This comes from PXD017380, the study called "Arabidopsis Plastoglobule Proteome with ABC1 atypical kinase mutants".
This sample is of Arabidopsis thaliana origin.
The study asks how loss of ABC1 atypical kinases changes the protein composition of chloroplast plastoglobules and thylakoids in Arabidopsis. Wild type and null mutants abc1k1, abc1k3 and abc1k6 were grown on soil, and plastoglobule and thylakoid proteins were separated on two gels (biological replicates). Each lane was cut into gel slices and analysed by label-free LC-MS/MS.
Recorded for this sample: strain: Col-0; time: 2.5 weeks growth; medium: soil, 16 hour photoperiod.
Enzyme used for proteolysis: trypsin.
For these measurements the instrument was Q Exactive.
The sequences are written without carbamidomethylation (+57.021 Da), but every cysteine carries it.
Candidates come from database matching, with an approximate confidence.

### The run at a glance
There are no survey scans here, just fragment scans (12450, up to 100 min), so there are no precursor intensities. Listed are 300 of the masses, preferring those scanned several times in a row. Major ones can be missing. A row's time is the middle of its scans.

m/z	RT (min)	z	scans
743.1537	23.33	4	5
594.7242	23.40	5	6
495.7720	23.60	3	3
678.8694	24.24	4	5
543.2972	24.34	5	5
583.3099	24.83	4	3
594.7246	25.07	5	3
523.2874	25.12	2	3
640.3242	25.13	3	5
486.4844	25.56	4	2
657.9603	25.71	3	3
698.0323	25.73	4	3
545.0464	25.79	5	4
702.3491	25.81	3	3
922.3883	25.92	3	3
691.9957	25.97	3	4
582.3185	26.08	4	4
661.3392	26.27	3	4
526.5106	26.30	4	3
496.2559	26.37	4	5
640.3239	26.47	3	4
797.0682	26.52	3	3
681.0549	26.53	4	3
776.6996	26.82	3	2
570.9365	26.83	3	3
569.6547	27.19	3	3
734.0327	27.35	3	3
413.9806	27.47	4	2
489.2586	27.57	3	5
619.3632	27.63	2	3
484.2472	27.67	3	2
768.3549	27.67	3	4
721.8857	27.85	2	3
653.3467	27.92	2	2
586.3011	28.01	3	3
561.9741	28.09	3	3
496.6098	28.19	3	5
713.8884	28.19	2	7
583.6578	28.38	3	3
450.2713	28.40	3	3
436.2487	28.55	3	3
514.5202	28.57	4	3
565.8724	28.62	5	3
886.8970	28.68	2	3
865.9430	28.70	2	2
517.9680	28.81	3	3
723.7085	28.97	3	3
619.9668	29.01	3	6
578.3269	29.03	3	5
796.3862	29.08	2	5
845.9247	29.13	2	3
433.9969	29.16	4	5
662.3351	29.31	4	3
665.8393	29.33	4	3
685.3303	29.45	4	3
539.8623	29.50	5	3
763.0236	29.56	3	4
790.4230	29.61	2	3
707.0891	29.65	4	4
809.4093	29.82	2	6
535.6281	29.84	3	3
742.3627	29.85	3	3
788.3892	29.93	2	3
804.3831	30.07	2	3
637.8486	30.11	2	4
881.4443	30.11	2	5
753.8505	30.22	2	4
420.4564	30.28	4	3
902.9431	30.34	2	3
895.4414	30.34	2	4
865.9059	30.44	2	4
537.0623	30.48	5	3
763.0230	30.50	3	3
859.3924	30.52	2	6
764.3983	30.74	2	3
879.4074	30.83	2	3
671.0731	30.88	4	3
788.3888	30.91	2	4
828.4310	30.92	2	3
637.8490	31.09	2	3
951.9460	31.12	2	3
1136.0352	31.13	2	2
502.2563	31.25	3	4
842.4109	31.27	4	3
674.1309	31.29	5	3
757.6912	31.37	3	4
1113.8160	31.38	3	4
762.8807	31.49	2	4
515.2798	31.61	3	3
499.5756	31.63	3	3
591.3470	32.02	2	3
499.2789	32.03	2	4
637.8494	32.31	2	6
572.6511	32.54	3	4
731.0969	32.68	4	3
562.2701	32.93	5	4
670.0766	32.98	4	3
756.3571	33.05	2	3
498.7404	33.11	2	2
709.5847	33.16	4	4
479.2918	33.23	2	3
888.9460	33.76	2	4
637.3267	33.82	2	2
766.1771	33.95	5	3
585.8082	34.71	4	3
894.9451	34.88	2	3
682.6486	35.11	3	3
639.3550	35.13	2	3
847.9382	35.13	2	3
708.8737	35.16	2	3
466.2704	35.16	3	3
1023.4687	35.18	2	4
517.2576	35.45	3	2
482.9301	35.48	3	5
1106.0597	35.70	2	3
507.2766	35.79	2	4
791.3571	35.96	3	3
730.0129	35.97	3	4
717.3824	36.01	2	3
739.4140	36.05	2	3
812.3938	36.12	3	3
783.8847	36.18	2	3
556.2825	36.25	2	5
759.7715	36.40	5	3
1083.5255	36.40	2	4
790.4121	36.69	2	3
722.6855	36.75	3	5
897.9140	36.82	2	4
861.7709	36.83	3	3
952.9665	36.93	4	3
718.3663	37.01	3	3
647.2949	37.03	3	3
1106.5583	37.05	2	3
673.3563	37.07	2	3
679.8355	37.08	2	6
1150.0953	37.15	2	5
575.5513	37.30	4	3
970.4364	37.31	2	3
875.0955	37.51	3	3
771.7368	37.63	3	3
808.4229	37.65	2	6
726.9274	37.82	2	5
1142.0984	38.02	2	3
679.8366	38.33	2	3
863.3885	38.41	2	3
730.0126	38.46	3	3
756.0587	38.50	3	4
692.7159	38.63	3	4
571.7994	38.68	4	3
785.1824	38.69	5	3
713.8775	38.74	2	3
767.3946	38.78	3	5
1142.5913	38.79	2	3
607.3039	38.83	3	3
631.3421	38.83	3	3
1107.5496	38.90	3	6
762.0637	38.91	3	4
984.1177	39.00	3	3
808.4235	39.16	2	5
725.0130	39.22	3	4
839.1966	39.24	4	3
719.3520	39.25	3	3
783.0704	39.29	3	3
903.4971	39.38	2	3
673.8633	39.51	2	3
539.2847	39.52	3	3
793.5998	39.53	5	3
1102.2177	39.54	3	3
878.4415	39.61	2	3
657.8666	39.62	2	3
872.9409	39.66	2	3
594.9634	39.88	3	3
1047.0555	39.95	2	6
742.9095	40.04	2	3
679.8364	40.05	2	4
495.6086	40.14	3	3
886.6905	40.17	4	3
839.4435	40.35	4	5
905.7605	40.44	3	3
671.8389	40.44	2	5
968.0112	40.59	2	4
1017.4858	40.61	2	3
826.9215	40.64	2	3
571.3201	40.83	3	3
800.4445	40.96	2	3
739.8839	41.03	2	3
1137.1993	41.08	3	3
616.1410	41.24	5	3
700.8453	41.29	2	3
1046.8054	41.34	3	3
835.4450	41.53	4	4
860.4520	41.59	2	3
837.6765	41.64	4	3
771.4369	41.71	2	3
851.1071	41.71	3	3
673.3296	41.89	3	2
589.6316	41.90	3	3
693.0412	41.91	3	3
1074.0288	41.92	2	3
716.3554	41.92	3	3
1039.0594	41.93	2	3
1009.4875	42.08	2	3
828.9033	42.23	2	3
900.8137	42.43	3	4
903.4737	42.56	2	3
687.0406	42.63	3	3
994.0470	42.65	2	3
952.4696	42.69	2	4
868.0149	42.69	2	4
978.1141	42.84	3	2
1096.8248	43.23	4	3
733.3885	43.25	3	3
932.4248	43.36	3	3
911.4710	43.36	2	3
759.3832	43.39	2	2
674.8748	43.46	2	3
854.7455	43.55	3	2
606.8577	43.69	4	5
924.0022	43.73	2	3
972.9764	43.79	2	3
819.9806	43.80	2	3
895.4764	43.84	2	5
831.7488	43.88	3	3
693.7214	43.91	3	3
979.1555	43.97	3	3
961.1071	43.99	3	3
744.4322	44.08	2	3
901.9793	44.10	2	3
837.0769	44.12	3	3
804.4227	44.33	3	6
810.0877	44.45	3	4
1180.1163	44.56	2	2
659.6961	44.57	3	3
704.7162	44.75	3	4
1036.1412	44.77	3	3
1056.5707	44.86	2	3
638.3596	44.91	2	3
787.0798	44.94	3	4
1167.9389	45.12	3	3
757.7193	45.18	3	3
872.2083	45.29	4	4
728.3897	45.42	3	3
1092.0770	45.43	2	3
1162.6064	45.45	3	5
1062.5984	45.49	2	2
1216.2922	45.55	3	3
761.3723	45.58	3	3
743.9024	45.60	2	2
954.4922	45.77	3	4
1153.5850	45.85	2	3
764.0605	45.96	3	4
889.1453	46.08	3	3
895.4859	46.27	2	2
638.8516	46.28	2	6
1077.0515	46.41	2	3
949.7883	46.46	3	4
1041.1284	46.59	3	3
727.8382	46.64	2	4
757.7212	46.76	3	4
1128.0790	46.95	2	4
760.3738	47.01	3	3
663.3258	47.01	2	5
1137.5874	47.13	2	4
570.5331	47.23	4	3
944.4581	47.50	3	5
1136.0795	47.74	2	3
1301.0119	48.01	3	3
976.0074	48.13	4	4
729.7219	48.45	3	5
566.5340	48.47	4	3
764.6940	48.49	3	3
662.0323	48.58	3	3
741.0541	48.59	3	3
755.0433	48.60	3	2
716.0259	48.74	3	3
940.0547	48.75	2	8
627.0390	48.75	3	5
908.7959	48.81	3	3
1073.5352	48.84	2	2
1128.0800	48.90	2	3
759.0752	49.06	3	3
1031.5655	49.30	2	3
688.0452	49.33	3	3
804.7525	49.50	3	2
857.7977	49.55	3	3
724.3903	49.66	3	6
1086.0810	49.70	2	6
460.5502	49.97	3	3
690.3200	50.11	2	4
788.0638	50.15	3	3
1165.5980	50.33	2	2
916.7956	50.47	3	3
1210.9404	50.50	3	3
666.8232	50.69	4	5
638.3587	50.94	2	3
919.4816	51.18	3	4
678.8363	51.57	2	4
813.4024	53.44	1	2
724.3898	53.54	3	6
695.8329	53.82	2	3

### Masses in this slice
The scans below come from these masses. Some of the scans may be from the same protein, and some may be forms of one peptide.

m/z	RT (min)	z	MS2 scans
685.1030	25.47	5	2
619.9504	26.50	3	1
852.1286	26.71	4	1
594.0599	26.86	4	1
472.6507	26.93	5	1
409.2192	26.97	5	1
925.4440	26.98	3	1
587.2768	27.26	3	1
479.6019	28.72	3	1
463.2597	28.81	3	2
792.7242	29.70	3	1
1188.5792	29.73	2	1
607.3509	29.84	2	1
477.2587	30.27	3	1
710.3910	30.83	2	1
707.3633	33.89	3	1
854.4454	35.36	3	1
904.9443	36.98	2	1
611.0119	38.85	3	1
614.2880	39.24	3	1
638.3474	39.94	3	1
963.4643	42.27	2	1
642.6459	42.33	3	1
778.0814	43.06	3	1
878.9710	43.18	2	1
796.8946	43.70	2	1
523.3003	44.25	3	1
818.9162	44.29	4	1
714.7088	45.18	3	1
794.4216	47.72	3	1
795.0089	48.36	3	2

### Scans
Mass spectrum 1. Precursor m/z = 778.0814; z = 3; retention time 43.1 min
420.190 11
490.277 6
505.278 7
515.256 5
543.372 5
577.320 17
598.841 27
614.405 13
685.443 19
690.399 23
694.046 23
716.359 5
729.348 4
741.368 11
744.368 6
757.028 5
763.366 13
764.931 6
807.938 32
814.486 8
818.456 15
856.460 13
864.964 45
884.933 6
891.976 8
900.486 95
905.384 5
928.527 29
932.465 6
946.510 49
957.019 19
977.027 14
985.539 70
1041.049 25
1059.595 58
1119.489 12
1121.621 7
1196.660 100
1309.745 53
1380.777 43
Peptide: FSQGLANSFALHLQQLSAPFR (prob. 0.99)
Ions assigned: 420.190 b4, 490.277 y4, 515.256 b5-H2O, 577.320 y5, 598.841 y10++, 690.399 y6, 807.938 y14++, 818.456 y7, 856.460 y15-NH3++, 864.964 y15++, 891.976 y16-NH3++, 900.486 y16++, 946.510 y8, 957.019 y17++, 977.027 y18-NH3++, 985.539 y18++, 1041.049 y19-NH3++, 1059.595 y9, 1196.660 y10, 1309.745 y11, 1380.777 y12

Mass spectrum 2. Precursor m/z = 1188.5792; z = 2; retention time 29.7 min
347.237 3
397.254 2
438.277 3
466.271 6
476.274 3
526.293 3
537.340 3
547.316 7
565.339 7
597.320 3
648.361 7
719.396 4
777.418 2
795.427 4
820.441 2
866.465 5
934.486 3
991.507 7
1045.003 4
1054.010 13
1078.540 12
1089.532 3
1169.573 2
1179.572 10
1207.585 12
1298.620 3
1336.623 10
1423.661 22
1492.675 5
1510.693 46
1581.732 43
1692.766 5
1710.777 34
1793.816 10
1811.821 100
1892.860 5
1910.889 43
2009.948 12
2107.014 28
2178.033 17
Peptide: TPAPVVTEASSEESGNTATAESIK (prob. 0.99)
Ions assigned: 466.271 b5, 476.274 y4, 526.293 internal-PVVTE, 537.340 a6, 547.316 y5, 565.339 b6, 648.361 y6, 719.396 y7, 777.418 b8-H2O, 795.427 b8, 820.441 y8, 866.465 b9, 934.486 y9, 991.507 y10, 1045.003 y21-H2O++, 1054.010 y21++, 1078.540 y11, 1089.532 y22++, 1169.573 b12, 1179.572 prec-H2O++, 1207.585 y12, 1298.620 b13, 1336.623 y13, 1423.661 y14, 1492.675 y15-H2O, 1510.693 y15, 1581.732 y16, 1692.766 y17-H2O, 1710.777 y17, 1793.816 y18-H2O, 1811.821 y18, 1910.889 y19, 2009.948 y20, 2107.014 y21, 2178.033 y22

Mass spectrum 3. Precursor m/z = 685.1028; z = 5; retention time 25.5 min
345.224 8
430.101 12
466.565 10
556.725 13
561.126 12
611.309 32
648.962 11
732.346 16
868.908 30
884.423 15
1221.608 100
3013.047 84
Peptide: IGEHM[Oxidation]SGGSGGGSAPGGGSEGGSDQAPEAEYEEVKK (prob. 0.60)
Ions assigned: 556.725 b13-H2O++, 611.309 y10++, 868.908 y16++, 1221.608 y10

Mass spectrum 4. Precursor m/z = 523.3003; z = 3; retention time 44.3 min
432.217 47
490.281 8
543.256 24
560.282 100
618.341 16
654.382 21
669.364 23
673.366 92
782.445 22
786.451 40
Peptide: GAIQVAELLLQEGAR (prob. 0.90)
Ions assigned: 543.256 y5-NH3, 560.282 y5, 669.364 b7, 673.366 y6, 782.445 b8, 786.451 y7

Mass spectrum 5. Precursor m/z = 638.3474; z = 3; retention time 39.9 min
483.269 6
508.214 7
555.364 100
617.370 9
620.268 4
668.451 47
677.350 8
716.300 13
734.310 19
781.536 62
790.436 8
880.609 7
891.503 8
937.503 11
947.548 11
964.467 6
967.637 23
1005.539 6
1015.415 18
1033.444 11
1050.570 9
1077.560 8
Peptide: NTLM[Oxidation]GSNPDSVLLPLVAR (prob. 0.90)
Ions assigned: 555.364 y5, 620.268 b6, 668.451 y6, 716.300 b7-H2O, 734.310 b7, 781.536 y7, 880.609 y8, 967.637 y9, 1015.415 b10-H2O, 1033.444 b10

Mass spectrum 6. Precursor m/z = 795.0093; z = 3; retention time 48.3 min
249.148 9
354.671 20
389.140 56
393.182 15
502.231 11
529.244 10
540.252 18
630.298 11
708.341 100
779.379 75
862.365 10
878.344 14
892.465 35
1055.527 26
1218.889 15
Peptide: [Gln->pyro-Glu]-QYNLDNM[Oxidation]MDGFYIAPAFMDK (prob. 0.80); or [Gln->pyro-Glu]-QYNLDNMM[Oxidation]DGFYIAPAFMDK (prob. 0.15)
Ions assigned (top candidate): 354.671 y6++, 393.182 y3, 502.231 b4, 540.252 y4, 708.341 y6, 779.379 y7, 878.344 b7, 892.465 y8, 1055.527 y9

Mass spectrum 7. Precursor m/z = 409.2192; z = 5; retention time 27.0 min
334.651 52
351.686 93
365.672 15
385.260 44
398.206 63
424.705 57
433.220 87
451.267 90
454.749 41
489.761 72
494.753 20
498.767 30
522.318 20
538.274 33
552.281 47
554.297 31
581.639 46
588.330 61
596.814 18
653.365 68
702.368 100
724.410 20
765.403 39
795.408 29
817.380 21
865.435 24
Peptide: NGKPNKPDVNLYNHYLR (prob. 0.90)
Ions assigned: 351.686 y5++, 424.705 y6-NH3++, 433.220 y6++, 451.267 y3, 489.761 y7++, 538.274 y8-NH3++, 552.281 internal-PNKPD, 581.639 y14+++, 588.330 y4, 702.368 y5, 865.435 y6

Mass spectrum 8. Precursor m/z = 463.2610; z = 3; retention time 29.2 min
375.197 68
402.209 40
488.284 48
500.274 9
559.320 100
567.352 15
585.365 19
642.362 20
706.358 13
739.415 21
Peptide: LKLETPM[Oxidation]AIAER (prob. 0.90)
Ions assigned: 375.197 y3, 402.209 y7++, 488.284 y4, 559.320 y5, 567.352 b5-H2O, 585.365 b5, 642.362 y6-CH4SO, 706.358 y6, 739.415 y7-CH4SO

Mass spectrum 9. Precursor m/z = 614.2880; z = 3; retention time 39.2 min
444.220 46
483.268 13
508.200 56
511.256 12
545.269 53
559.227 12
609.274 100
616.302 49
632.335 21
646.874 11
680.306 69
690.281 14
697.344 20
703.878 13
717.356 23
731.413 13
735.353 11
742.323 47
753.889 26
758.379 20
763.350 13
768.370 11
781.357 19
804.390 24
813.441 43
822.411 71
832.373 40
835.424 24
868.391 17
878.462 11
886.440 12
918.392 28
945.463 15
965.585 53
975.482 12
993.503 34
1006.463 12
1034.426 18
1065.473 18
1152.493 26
Peptide: FLYSFLDSSTATGM[Oxidation]ER (prob. 0.90)
Ions assigned: 444.220 y4-CH4SO, 511.256 b4, 545.269 y5-CH4SO, 609.274 y5, 680.306 y6, 717.356 y7-CH4SO, 763.350 y7-H2O, 781.357 y7, 804.390 y8-CH4SO, 868.391 y8, 886.440 b7

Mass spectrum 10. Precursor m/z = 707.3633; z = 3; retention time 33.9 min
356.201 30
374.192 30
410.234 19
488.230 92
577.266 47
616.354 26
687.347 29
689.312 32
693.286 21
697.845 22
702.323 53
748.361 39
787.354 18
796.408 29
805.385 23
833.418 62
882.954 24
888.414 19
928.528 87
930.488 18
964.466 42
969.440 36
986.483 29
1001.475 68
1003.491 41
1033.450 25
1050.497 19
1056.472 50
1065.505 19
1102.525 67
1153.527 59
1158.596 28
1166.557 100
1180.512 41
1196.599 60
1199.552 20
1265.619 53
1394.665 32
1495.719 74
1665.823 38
Peptide: VANAVGITEVYCNLKPEDK (prob. 0.90)
Ions assigned: 356.201 y6-H2O++, 488.230 y4, 689.312 y11-NH3++, 697.845 y11++, 748.361 y12++, 833.418 y14++, 882.954 y15++, 1003.491 y8, 1166.557 y9, 1265.619 y10, 1394.665 y11, 1495.719 y12, 1665.823 y14

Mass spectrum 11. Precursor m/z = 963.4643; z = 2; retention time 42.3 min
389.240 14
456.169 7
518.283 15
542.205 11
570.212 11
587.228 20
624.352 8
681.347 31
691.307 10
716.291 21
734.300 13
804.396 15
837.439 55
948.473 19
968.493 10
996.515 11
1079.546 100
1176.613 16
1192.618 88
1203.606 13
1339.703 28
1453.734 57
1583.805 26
Peptide: EDVENFINQGVYEIEK (prob. 0.99)
Ions assigned: 389.240 y3, 518.283 y4, 570.212 b5-NH3, 587.228 b5, 681.347 y5, 716.291 b6-H2O, 734.300 b6, 837.439 y7, 948.473 y8-NH3, 1079.546 y9, 1192.618 y10, 1339.703 y11, 1453.734 y12

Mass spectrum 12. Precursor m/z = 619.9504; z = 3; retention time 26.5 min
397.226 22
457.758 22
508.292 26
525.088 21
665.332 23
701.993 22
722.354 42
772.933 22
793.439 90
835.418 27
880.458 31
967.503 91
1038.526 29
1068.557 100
Peptide: [Acetyl]-M[Oxidation]EEENVTSSPSTPVHR (prob. 0.90)
Ions assigned: 397.226 y7++, 508.292 y4, 793.439 y7, 880.458 y8, 967.503 y9, 1068.557 y10

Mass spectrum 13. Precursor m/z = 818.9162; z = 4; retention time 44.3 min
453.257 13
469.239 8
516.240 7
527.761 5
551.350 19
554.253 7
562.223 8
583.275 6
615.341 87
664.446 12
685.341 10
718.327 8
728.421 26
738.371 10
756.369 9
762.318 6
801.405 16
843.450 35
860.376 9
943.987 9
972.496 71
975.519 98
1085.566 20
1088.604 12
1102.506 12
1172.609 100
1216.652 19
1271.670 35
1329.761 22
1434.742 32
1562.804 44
Peptide: ELVDDLAM[Oxidation]QAVANPQVQYVSIEDIPEEIK (prob. 0.90)
Ions assigned: 554.253 b5-H2O, 615.341 y5, 685.341 b6, 728.421 y6, 738.371 b7-H2O, 756.369 b7, 843.450 y7, 943.987 y16++, 972.496 y8, 1085.566 y9, 1102.506 b10, 1172.609 y10, 1271.670 y11, 1434.742 y12, 1562.804 y13

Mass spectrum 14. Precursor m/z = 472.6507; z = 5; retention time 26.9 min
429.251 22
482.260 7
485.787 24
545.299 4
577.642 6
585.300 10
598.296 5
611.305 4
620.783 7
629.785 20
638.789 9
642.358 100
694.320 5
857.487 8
Peptide: EKEIEM[Oxidation]QKEDLLSKPEQIR (prob. 0.90)
Ions assigned: 429.251 y7++, 482.260 b4-H2O, 485.787 y8++, 545.299 y4, 577.642 y14+++, 611.305 b5-H2O, 629.785 b10-H2O++, 638.789 b10++, 642.358 y5, 857.487 y7

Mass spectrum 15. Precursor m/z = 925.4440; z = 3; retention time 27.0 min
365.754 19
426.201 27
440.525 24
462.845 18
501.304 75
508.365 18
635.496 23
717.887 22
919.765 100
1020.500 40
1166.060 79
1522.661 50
Peptide: QSLDGAYVVNNHETQNM[Oxidation]NELPEKK (prob. 0.60)
Ions assigned: 426.201 b4-H2O, 501.304 y4, 919.765 prec-NH3+++, 1020.500 y17++, 1166.060 y20++

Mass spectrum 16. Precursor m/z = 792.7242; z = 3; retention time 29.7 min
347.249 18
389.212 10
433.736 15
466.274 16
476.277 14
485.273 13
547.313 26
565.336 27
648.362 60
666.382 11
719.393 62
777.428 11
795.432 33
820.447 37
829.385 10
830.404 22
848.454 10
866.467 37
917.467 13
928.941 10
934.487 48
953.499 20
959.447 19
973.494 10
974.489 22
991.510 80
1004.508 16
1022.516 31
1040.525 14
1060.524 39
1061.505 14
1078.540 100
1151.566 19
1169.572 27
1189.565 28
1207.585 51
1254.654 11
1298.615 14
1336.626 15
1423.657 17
Same neutral mass as scan 2, in a different charge state and at about the same time. Recurring here: that scan's y7, y8, y9, y10, y11, y12, y13 and y14.
Peptide: TPAPVVTEASSEESGNTATAESIK (prob. 0.95)
Ions assigned: 466.274 b5, 476.277 y4, 547.313 y5, 565.336 b6, 648.362 y6, 666.382 b7, 719.393 y7, 777.428 b8-H2O, 795.432 b8, 820.447 y8, 848.454 b9-H2O, 866.467 b9, 917.467 y9-NH3, 934.487 y9, 953.499 b10, 973.494 y10-H2O, 974.489 y10-NH3, 991.510 y10, 1022.516 b11-H2O, 1040.525 b11, 1060.524 y11-H2O, 1061.505 y11-NH3, 1078.540 y11, 1151.566 b12-H2O, 1169.572 b12, 1189.565 y12-H2O, 1207.585 y12, 1298.615 b13, 1336.626 y13, 1423.657 y14

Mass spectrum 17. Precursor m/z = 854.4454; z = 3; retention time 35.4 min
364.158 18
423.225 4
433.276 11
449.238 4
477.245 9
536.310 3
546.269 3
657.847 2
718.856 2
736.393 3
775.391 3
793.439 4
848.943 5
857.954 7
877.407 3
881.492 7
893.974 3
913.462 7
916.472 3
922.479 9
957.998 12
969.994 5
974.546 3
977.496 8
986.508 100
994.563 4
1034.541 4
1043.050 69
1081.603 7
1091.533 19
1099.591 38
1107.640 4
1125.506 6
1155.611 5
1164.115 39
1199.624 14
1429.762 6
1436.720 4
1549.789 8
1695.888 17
Peptide: YAELLGAEERPLKPEEAELFEK (prob. 0.99)
Ions assigned: 423.225 y3, 536.310 y4, 546.269 y9++, 657.847 y11-H2O++, 736.393 y6, 793.439 y13++, 857.954 y14++, 922.479 y15++, 957.998 y16++, 977.496 y17-H2O++, 986.508 y17++, 1034.541 y18-NH3++, 1043.050 y18++, 1091.533 y9, 1099.591 y19++, 1155.611 y20-NH3++, 1164.115 y20++, 1199.624 y21++, 1429.762 y12

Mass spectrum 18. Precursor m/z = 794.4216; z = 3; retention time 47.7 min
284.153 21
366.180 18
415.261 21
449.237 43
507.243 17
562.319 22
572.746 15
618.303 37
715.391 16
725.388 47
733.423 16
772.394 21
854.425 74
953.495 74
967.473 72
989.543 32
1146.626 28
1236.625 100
Peptide: LTSLLGFGINEPWVEYLSNTK (prob. 0.90)
Ions assigned: 415.261 b4, 449.237 y4, 562.319 y5, 725.388 y6, 854.425 y7, 953.495 y8, 1236.625 y10

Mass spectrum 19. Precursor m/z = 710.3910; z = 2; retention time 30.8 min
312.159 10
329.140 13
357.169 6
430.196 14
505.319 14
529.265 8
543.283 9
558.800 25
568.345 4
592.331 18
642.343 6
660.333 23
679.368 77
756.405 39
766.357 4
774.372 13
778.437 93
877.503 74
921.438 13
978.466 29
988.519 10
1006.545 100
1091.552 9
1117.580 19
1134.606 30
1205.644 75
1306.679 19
Peptide: ITAQEVVSSGSITK (prob. 0.99)
Ions assigned: 430.196 internal-TAQE, 543.283 b5, 558.800 y11-H2O++, 592.331 y6, 642.343 b6, 679.368 y7, 778.437 y8, 877.503 y9, 988.519 y10-H2O, 1006.545 y10, 1117.580 y11-NH3, 1134.606 y11, 1205.644 y12, 1306.679 y13

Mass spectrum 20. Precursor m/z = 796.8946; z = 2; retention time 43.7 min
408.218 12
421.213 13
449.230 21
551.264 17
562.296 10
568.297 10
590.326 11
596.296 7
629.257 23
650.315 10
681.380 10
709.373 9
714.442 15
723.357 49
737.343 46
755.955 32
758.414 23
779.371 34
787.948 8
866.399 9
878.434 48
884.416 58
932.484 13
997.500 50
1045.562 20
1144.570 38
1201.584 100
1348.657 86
Peptide: FPFGFLFSNQSSSK (prob. 0.99)
Ions assigned: 568.297 a5, 596.296 b5, 650.315 y6, 681.380 a6, 709.373 b6, 723.357 y13++, 737.343 y7, 866.399 y8-H2O, 884.416 y8, 997.500 y9, 1144.570 y10, 1201.584 y11, 1348.657 y12

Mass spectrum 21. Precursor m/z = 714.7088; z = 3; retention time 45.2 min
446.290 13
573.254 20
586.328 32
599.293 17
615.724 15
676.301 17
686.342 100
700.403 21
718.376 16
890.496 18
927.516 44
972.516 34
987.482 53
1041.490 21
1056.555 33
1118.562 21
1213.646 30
Peptide: KEEGEIPFGVEDLLYYIK (prob. 0.90)
Ions assigned: 573.254 b5, 586.328 y4, 599.293 b11-H2O++, 686.342 b6, 927.516 y7, 987.482 b9, 1056.555 y8

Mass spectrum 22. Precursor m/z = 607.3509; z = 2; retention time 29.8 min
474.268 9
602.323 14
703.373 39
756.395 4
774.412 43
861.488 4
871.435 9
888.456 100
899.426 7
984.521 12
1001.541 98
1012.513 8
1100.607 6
Peptide: LVINATQVEAR (prob. 0.99)
Ions assigned: 474.268 y4, 602.323 y5, 703.373 y6, 756.395 y7-H2O, 774.412 y7, 871.435 y8-NH3, 888.456 y8, 984.521 y9-NH3, 1001.541 y9, 1100.607 y10

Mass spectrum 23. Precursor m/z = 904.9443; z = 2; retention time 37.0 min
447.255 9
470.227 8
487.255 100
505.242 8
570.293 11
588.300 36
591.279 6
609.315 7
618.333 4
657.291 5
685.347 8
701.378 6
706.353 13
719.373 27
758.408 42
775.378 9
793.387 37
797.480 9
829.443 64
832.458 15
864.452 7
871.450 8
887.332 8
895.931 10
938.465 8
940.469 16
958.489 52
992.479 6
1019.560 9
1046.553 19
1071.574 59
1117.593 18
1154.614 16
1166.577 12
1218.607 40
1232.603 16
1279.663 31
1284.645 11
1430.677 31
Peptide: SLFNEM[Oxidation]LEAGLTPNEK (prob. 0.99)
Ions assigned: 470.227 y4-NH3, 487.255 y4, 570.293 y5-H2O, 588.300 y5, 591.279 b5, 701.378 y6, 758.408 y7, 829.443 y8, 895.931 prec-H2O++, 940.469 y9-H2O, 958.489 y9, 1071.574 y10, 1154.614 y11-CH4SO, 1218.607 y11

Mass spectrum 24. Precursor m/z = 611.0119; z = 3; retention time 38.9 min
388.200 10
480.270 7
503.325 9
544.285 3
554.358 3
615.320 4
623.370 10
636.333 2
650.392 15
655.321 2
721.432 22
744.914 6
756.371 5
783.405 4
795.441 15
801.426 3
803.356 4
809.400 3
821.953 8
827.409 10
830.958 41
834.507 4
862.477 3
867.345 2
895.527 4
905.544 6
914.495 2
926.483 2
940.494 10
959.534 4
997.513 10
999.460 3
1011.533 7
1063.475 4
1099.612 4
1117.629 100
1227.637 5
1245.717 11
Peptide: AVATGWKPDAIAFSVLGK (prob. 0.99)
Ions assigned: 503.325 y5, 615.320 internal-PDAIAF, 623.370 y12++, 650.392 y6, 721.432 y7, 744.914 y14++, 795.441 y15++, 821.953 y16-H2O++, 830.958 y16++, 834.507 y8, 905.544 y9, 926.483 b9, 997.513 b10, 1099.612 y11-H2O, 1117.629 y11, 1245.717 y12

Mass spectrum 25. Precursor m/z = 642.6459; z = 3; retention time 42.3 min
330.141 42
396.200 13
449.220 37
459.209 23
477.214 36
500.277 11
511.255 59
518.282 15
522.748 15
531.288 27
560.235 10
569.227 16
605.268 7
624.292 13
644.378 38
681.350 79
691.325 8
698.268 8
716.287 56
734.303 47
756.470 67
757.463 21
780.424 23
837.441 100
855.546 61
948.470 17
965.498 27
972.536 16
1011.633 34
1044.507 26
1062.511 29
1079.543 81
The same neutral mass as scan 11, at another charge and at about the same time. The peaks in common include scan 11's b6, y4, y5, y7 and y9.
Peptide: EDVENFINQGVYEIEK (prob. 0.90)
Ions assigned: 500.277 y4-H2O, 518.282 y4, 569.227 b5-H2O, 681.350 y5, 716.287 b6-H2O, 734.303 b6, 780.424 y6, 837.441 y7, 948.470 y8-NH3, 965.498 y8, 1062.511 y9-NH3, 1079.543 y9

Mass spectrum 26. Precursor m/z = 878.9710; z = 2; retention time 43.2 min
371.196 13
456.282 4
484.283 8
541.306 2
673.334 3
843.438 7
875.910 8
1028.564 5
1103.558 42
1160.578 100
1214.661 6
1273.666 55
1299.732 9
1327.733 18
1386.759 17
Peptide: GAIEILGPYGISYTFR (prob. 0.90)
Ions assigned: 371.196 b4, 456.282 a5, 484.283 b5, 673.334 y5, 843.438 y7, 1103.558 y9, 1160.578 y10, 1273.666 y11, 1386.759 y12

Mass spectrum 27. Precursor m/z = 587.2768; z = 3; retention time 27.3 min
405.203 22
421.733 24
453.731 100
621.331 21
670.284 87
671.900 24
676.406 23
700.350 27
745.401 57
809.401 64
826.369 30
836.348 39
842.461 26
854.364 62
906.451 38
Peptide: RPGDEDPSPPYNM[Oxidation]LR (prob. 0.60)
Ions assigned: 405.203 y6++, 421.733 y7-CH4SO++, 453.731 y7++, 670.284 b6, 745.401 y6-CH4SO, 809.401 y6, 826.369 a8, 836.348 b8-H2O, 854.364 b8, 906.451 y7

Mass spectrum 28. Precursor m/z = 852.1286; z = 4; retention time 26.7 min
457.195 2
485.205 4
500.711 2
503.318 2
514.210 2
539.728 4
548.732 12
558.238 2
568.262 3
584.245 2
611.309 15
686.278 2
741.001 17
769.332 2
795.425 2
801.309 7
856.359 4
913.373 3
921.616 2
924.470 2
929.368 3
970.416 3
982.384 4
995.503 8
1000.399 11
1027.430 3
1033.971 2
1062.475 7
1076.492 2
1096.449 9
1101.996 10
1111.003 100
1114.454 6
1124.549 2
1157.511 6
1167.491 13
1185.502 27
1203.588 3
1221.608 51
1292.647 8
Peptide: IGEHMSGGSGGGSAPGGGSEGGSDQAPEAEYEEVKK (prob. 0.90)
Ions assigned: 457.195 b10++, 503.318 y4, 514.210 b12++, 548.732 b13-H2O++, 568.262 b5, 584.245 b14-H2O++, 611.309 y10++, 741.001 y22+++, 769.332 b8, 795.425 y6, 856.359 b9, 913.373 b10, 924.470 y7, 970.416 b11, 995.503 y8, 1027.430 b12, 1033.971 y20++, 1062.475 y21++, 1096.449 b13-H2O, 1101.996 y22-H2O++, 1111.003 y22++, 1114.454 b13, 1124.549 y9, 1157.511 a14, 1167.491 b14-H2O, 1185.502 b14, 1203.588 y10-H2O, 1221.608 y10, 1292.647 y11

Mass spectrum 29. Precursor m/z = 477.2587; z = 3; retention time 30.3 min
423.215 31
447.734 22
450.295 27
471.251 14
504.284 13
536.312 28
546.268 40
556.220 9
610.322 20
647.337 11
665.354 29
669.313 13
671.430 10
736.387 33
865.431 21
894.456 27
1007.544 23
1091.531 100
Against scan 17, this peptide measures about 1131.56 Da lighter. Recurring here: scan 17's y4, y6, y9 and y9++.
Peptide: PLKPEEAELFEK (prob. 0.99)
Ions assigned: 447.734 b8++, 471.251 prec-H2O+++, 504.284 b9++, 536.312 y4, 546.268 y9++, 610.322 y10++, 647.337 y5-H2O, 665.354 y5, 669.313 internal-PEEAEL, 736.387 y6, 865.431 y7, 894.456 b8, 1007.544 b9, 1091.531 y9

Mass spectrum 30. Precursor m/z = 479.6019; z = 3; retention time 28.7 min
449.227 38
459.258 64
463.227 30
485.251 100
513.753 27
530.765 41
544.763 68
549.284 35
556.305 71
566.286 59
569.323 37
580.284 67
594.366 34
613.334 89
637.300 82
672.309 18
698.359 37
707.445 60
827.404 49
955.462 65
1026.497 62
Peptide: ILIAAGAEEVGTHR (prob. 0.90)
Ions assigned: 513.753 y10++, 698.359 y6, 827.404 y7, 955.462 y9, 1026.497 y10

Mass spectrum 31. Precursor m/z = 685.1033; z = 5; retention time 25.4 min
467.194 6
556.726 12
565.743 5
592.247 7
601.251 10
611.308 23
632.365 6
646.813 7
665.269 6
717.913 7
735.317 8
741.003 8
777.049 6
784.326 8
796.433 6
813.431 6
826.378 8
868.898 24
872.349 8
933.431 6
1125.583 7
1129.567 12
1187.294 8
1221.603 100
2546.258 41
Against scan 28, this peptide measures about 15.99 Da heavier. Recurring here: that scan's y10, y10++ and y22+++. Moved by the same mass: that scan's b9 to 872.349.
Peptide: IGEHM[Oxidation]SGGSGGGSAPGGGSEGGSDQAPEAEYEEVKK (prob. 0.60)
Ions assigned: 556.726 b13-H2O++, 592.247 b14-H2O++, 601.251 b14++, 611.308 y10++, 632.365 y5, 646.813 y11++, 735.317 b18++, 741.003 y22+++, 868.898 y16++, 872.349 b9, 933.431 y17++, 1221.603 y10

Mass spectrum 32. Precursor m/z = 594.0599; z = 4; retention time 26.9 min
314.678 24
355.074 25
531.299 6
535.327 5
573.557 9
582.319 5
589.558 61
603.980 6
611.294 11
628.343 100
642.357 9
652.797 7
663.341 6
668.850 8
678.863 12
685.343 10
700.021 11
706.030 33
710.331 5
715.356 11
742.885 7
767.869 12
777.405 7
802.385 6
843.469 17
Peptide: EKEIEM[Oxidation]QREDLLSKPENIR (prob. 0.90)
Ions assigned: 314.678 y5++, 531.299 y4, 535.327 y9++, 582.319 y14+++, 589.558 prec-H2O++++, 611.294 b5-H2O, 628.343 y5, 652.797 b10++, 706.030 y17+++, 843.469 y7

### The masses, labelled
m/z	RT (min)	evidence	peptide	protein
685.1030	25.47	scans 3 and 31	IGEHM[Oxidation]SGGSGGGSAPGGGSEGGSDQAPEAEYEEVKK (uncertain)	HSP70-10, if the peptide is right
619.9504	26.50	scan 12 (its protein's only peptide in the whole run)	[Acetyl]-M[Oxidation]EEENVTSSPSTPVHR	CDS1 (rests on one peptide)
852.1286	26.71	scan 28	IGEHMSGGSGGGSAPGGGSEGGSDQAPEAEYEEVKK	HSP70-10
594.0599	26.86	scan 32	EKEIEM[Oxidation]QREDLLSKPENIR	PETs
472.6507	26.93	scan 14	EKEIEM[Oxidation]QKEDLLSKPEQIR	PETs
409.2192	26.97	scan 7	NGKPNKPDVNLYNHYLR	At1g26460
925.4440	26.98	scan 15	QSLDGAYVVNNHETQNM[Oxidation]NELPEKK (uncertain)	FZL, if the peptide is right
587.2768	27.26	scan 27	RPGDEDPSPPYNM[Oxidation]LR (uncertain)	QUA2, if the peptide is right
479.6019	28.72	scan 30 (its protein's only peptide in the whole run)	ILIAAGAEEVGTHR	FAO3 (rests on one peptide)
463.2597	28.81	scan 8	LKLETPM[Oxidation]AIAER	FZL
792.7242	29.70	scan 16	TPAPVVTEASSEESGNTATAESIK	PETs
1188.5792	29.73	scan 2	TPAPVVTEASSEESGNTATAESIK	PETs
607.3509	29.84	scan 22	LVINATQVEAR	At5g46580
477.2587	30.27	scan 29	PLKPEEAELFEK	SPPA
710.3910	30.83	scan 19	ITAQEVVSSGSITK	QUA2
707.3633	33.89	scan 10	VANAVGITEVYCNLKPEDK	HMA1
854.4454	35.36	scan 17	YAELLGAEERPLKPEEAELFEK	SPPA
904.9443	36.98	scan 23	SLFNEM[Oxidation]LEAGLTPNEK	At5g46580
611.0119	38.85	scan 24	AVATGWKPDAIAFSVLGK	At5g46580
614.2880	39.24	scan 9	FLYSFLDSSTATGM[Oxidation]ER	FZL
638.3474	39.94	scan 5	NTLM[Oxidation]GSNPDSVLLPLVAR	FZL
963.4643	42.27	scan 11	EDVENFINQGVYEIEK	SPPA
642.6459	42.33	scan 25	EDVENFINQGVYEIEK	SPPA
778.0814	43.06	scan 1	FSQGLANSFALHLQQLSAPFR	At5g46580
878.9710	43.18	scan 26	GAIEILGPYGISYTFR	ND5
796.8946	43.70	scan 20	FPFGFLFSNQSSSK	QUA2
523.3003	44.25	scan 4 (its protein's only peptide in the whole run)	GAIQVAELLLQEGAR	PAT24 (rests on one peptide)
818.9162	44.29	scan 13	ELVDDLAM[Oxidation]QAVANPQVQYVSIEDIPEEIK	PETs
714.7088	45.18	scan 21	KEEGEIPFGVEDLLYYIK	At1g67690
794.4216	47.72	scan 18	LTSLLGFGINEPWVEYLSNTK	CHLH
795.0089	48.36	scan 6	[Gln->pyro-Glu]-QYNLDNM[Oxidation]MDGFYIAPAFMDK (site uncertain)	RCA

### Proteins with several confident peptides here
- Scans 1, 22, 23 and 24: 4 peptides of Pentatricopeptide repeat-containing protein At5g46580, chloroplastic (At5g46580, Q9LS25). These scans cover residues 282-299, 347-362, 558-568 and 660-680 of its 711 residues.
- Scans 2, 13, 14, 16 and 32: 4 peptides of Polyprotein of EF-Ts, chloroplastic (PETs, Q9SZD6). These scans cover residues 494-517, 638-656, 845-873 and 876-894 of its 953 residues.
- Scans 5, 8 and 9: 3 peptides of Probable transmembrane GTPase FZO-like, chloroplastic (FZL, Q1KPV0). These scans cover residues 172-189, 561-576 and 579-590 of its 912 residues. Scan 15 may belong here too.
- Scans 11, 17, 25 and 29: 3 peptides of Serine protease SPPA, chloroplastic (SPPA, Q9C9C0). These scans cover residues 304-319 and 511-532 of its 677 residues.
- Scans 19 and 20: 2 peptides of Probable pectin methyltransferase QUA2 (QUA2, Q9C9Q8). These scans cover residues 45-58 and 216-229 of its 684 residues. Scan 27 may belong here too.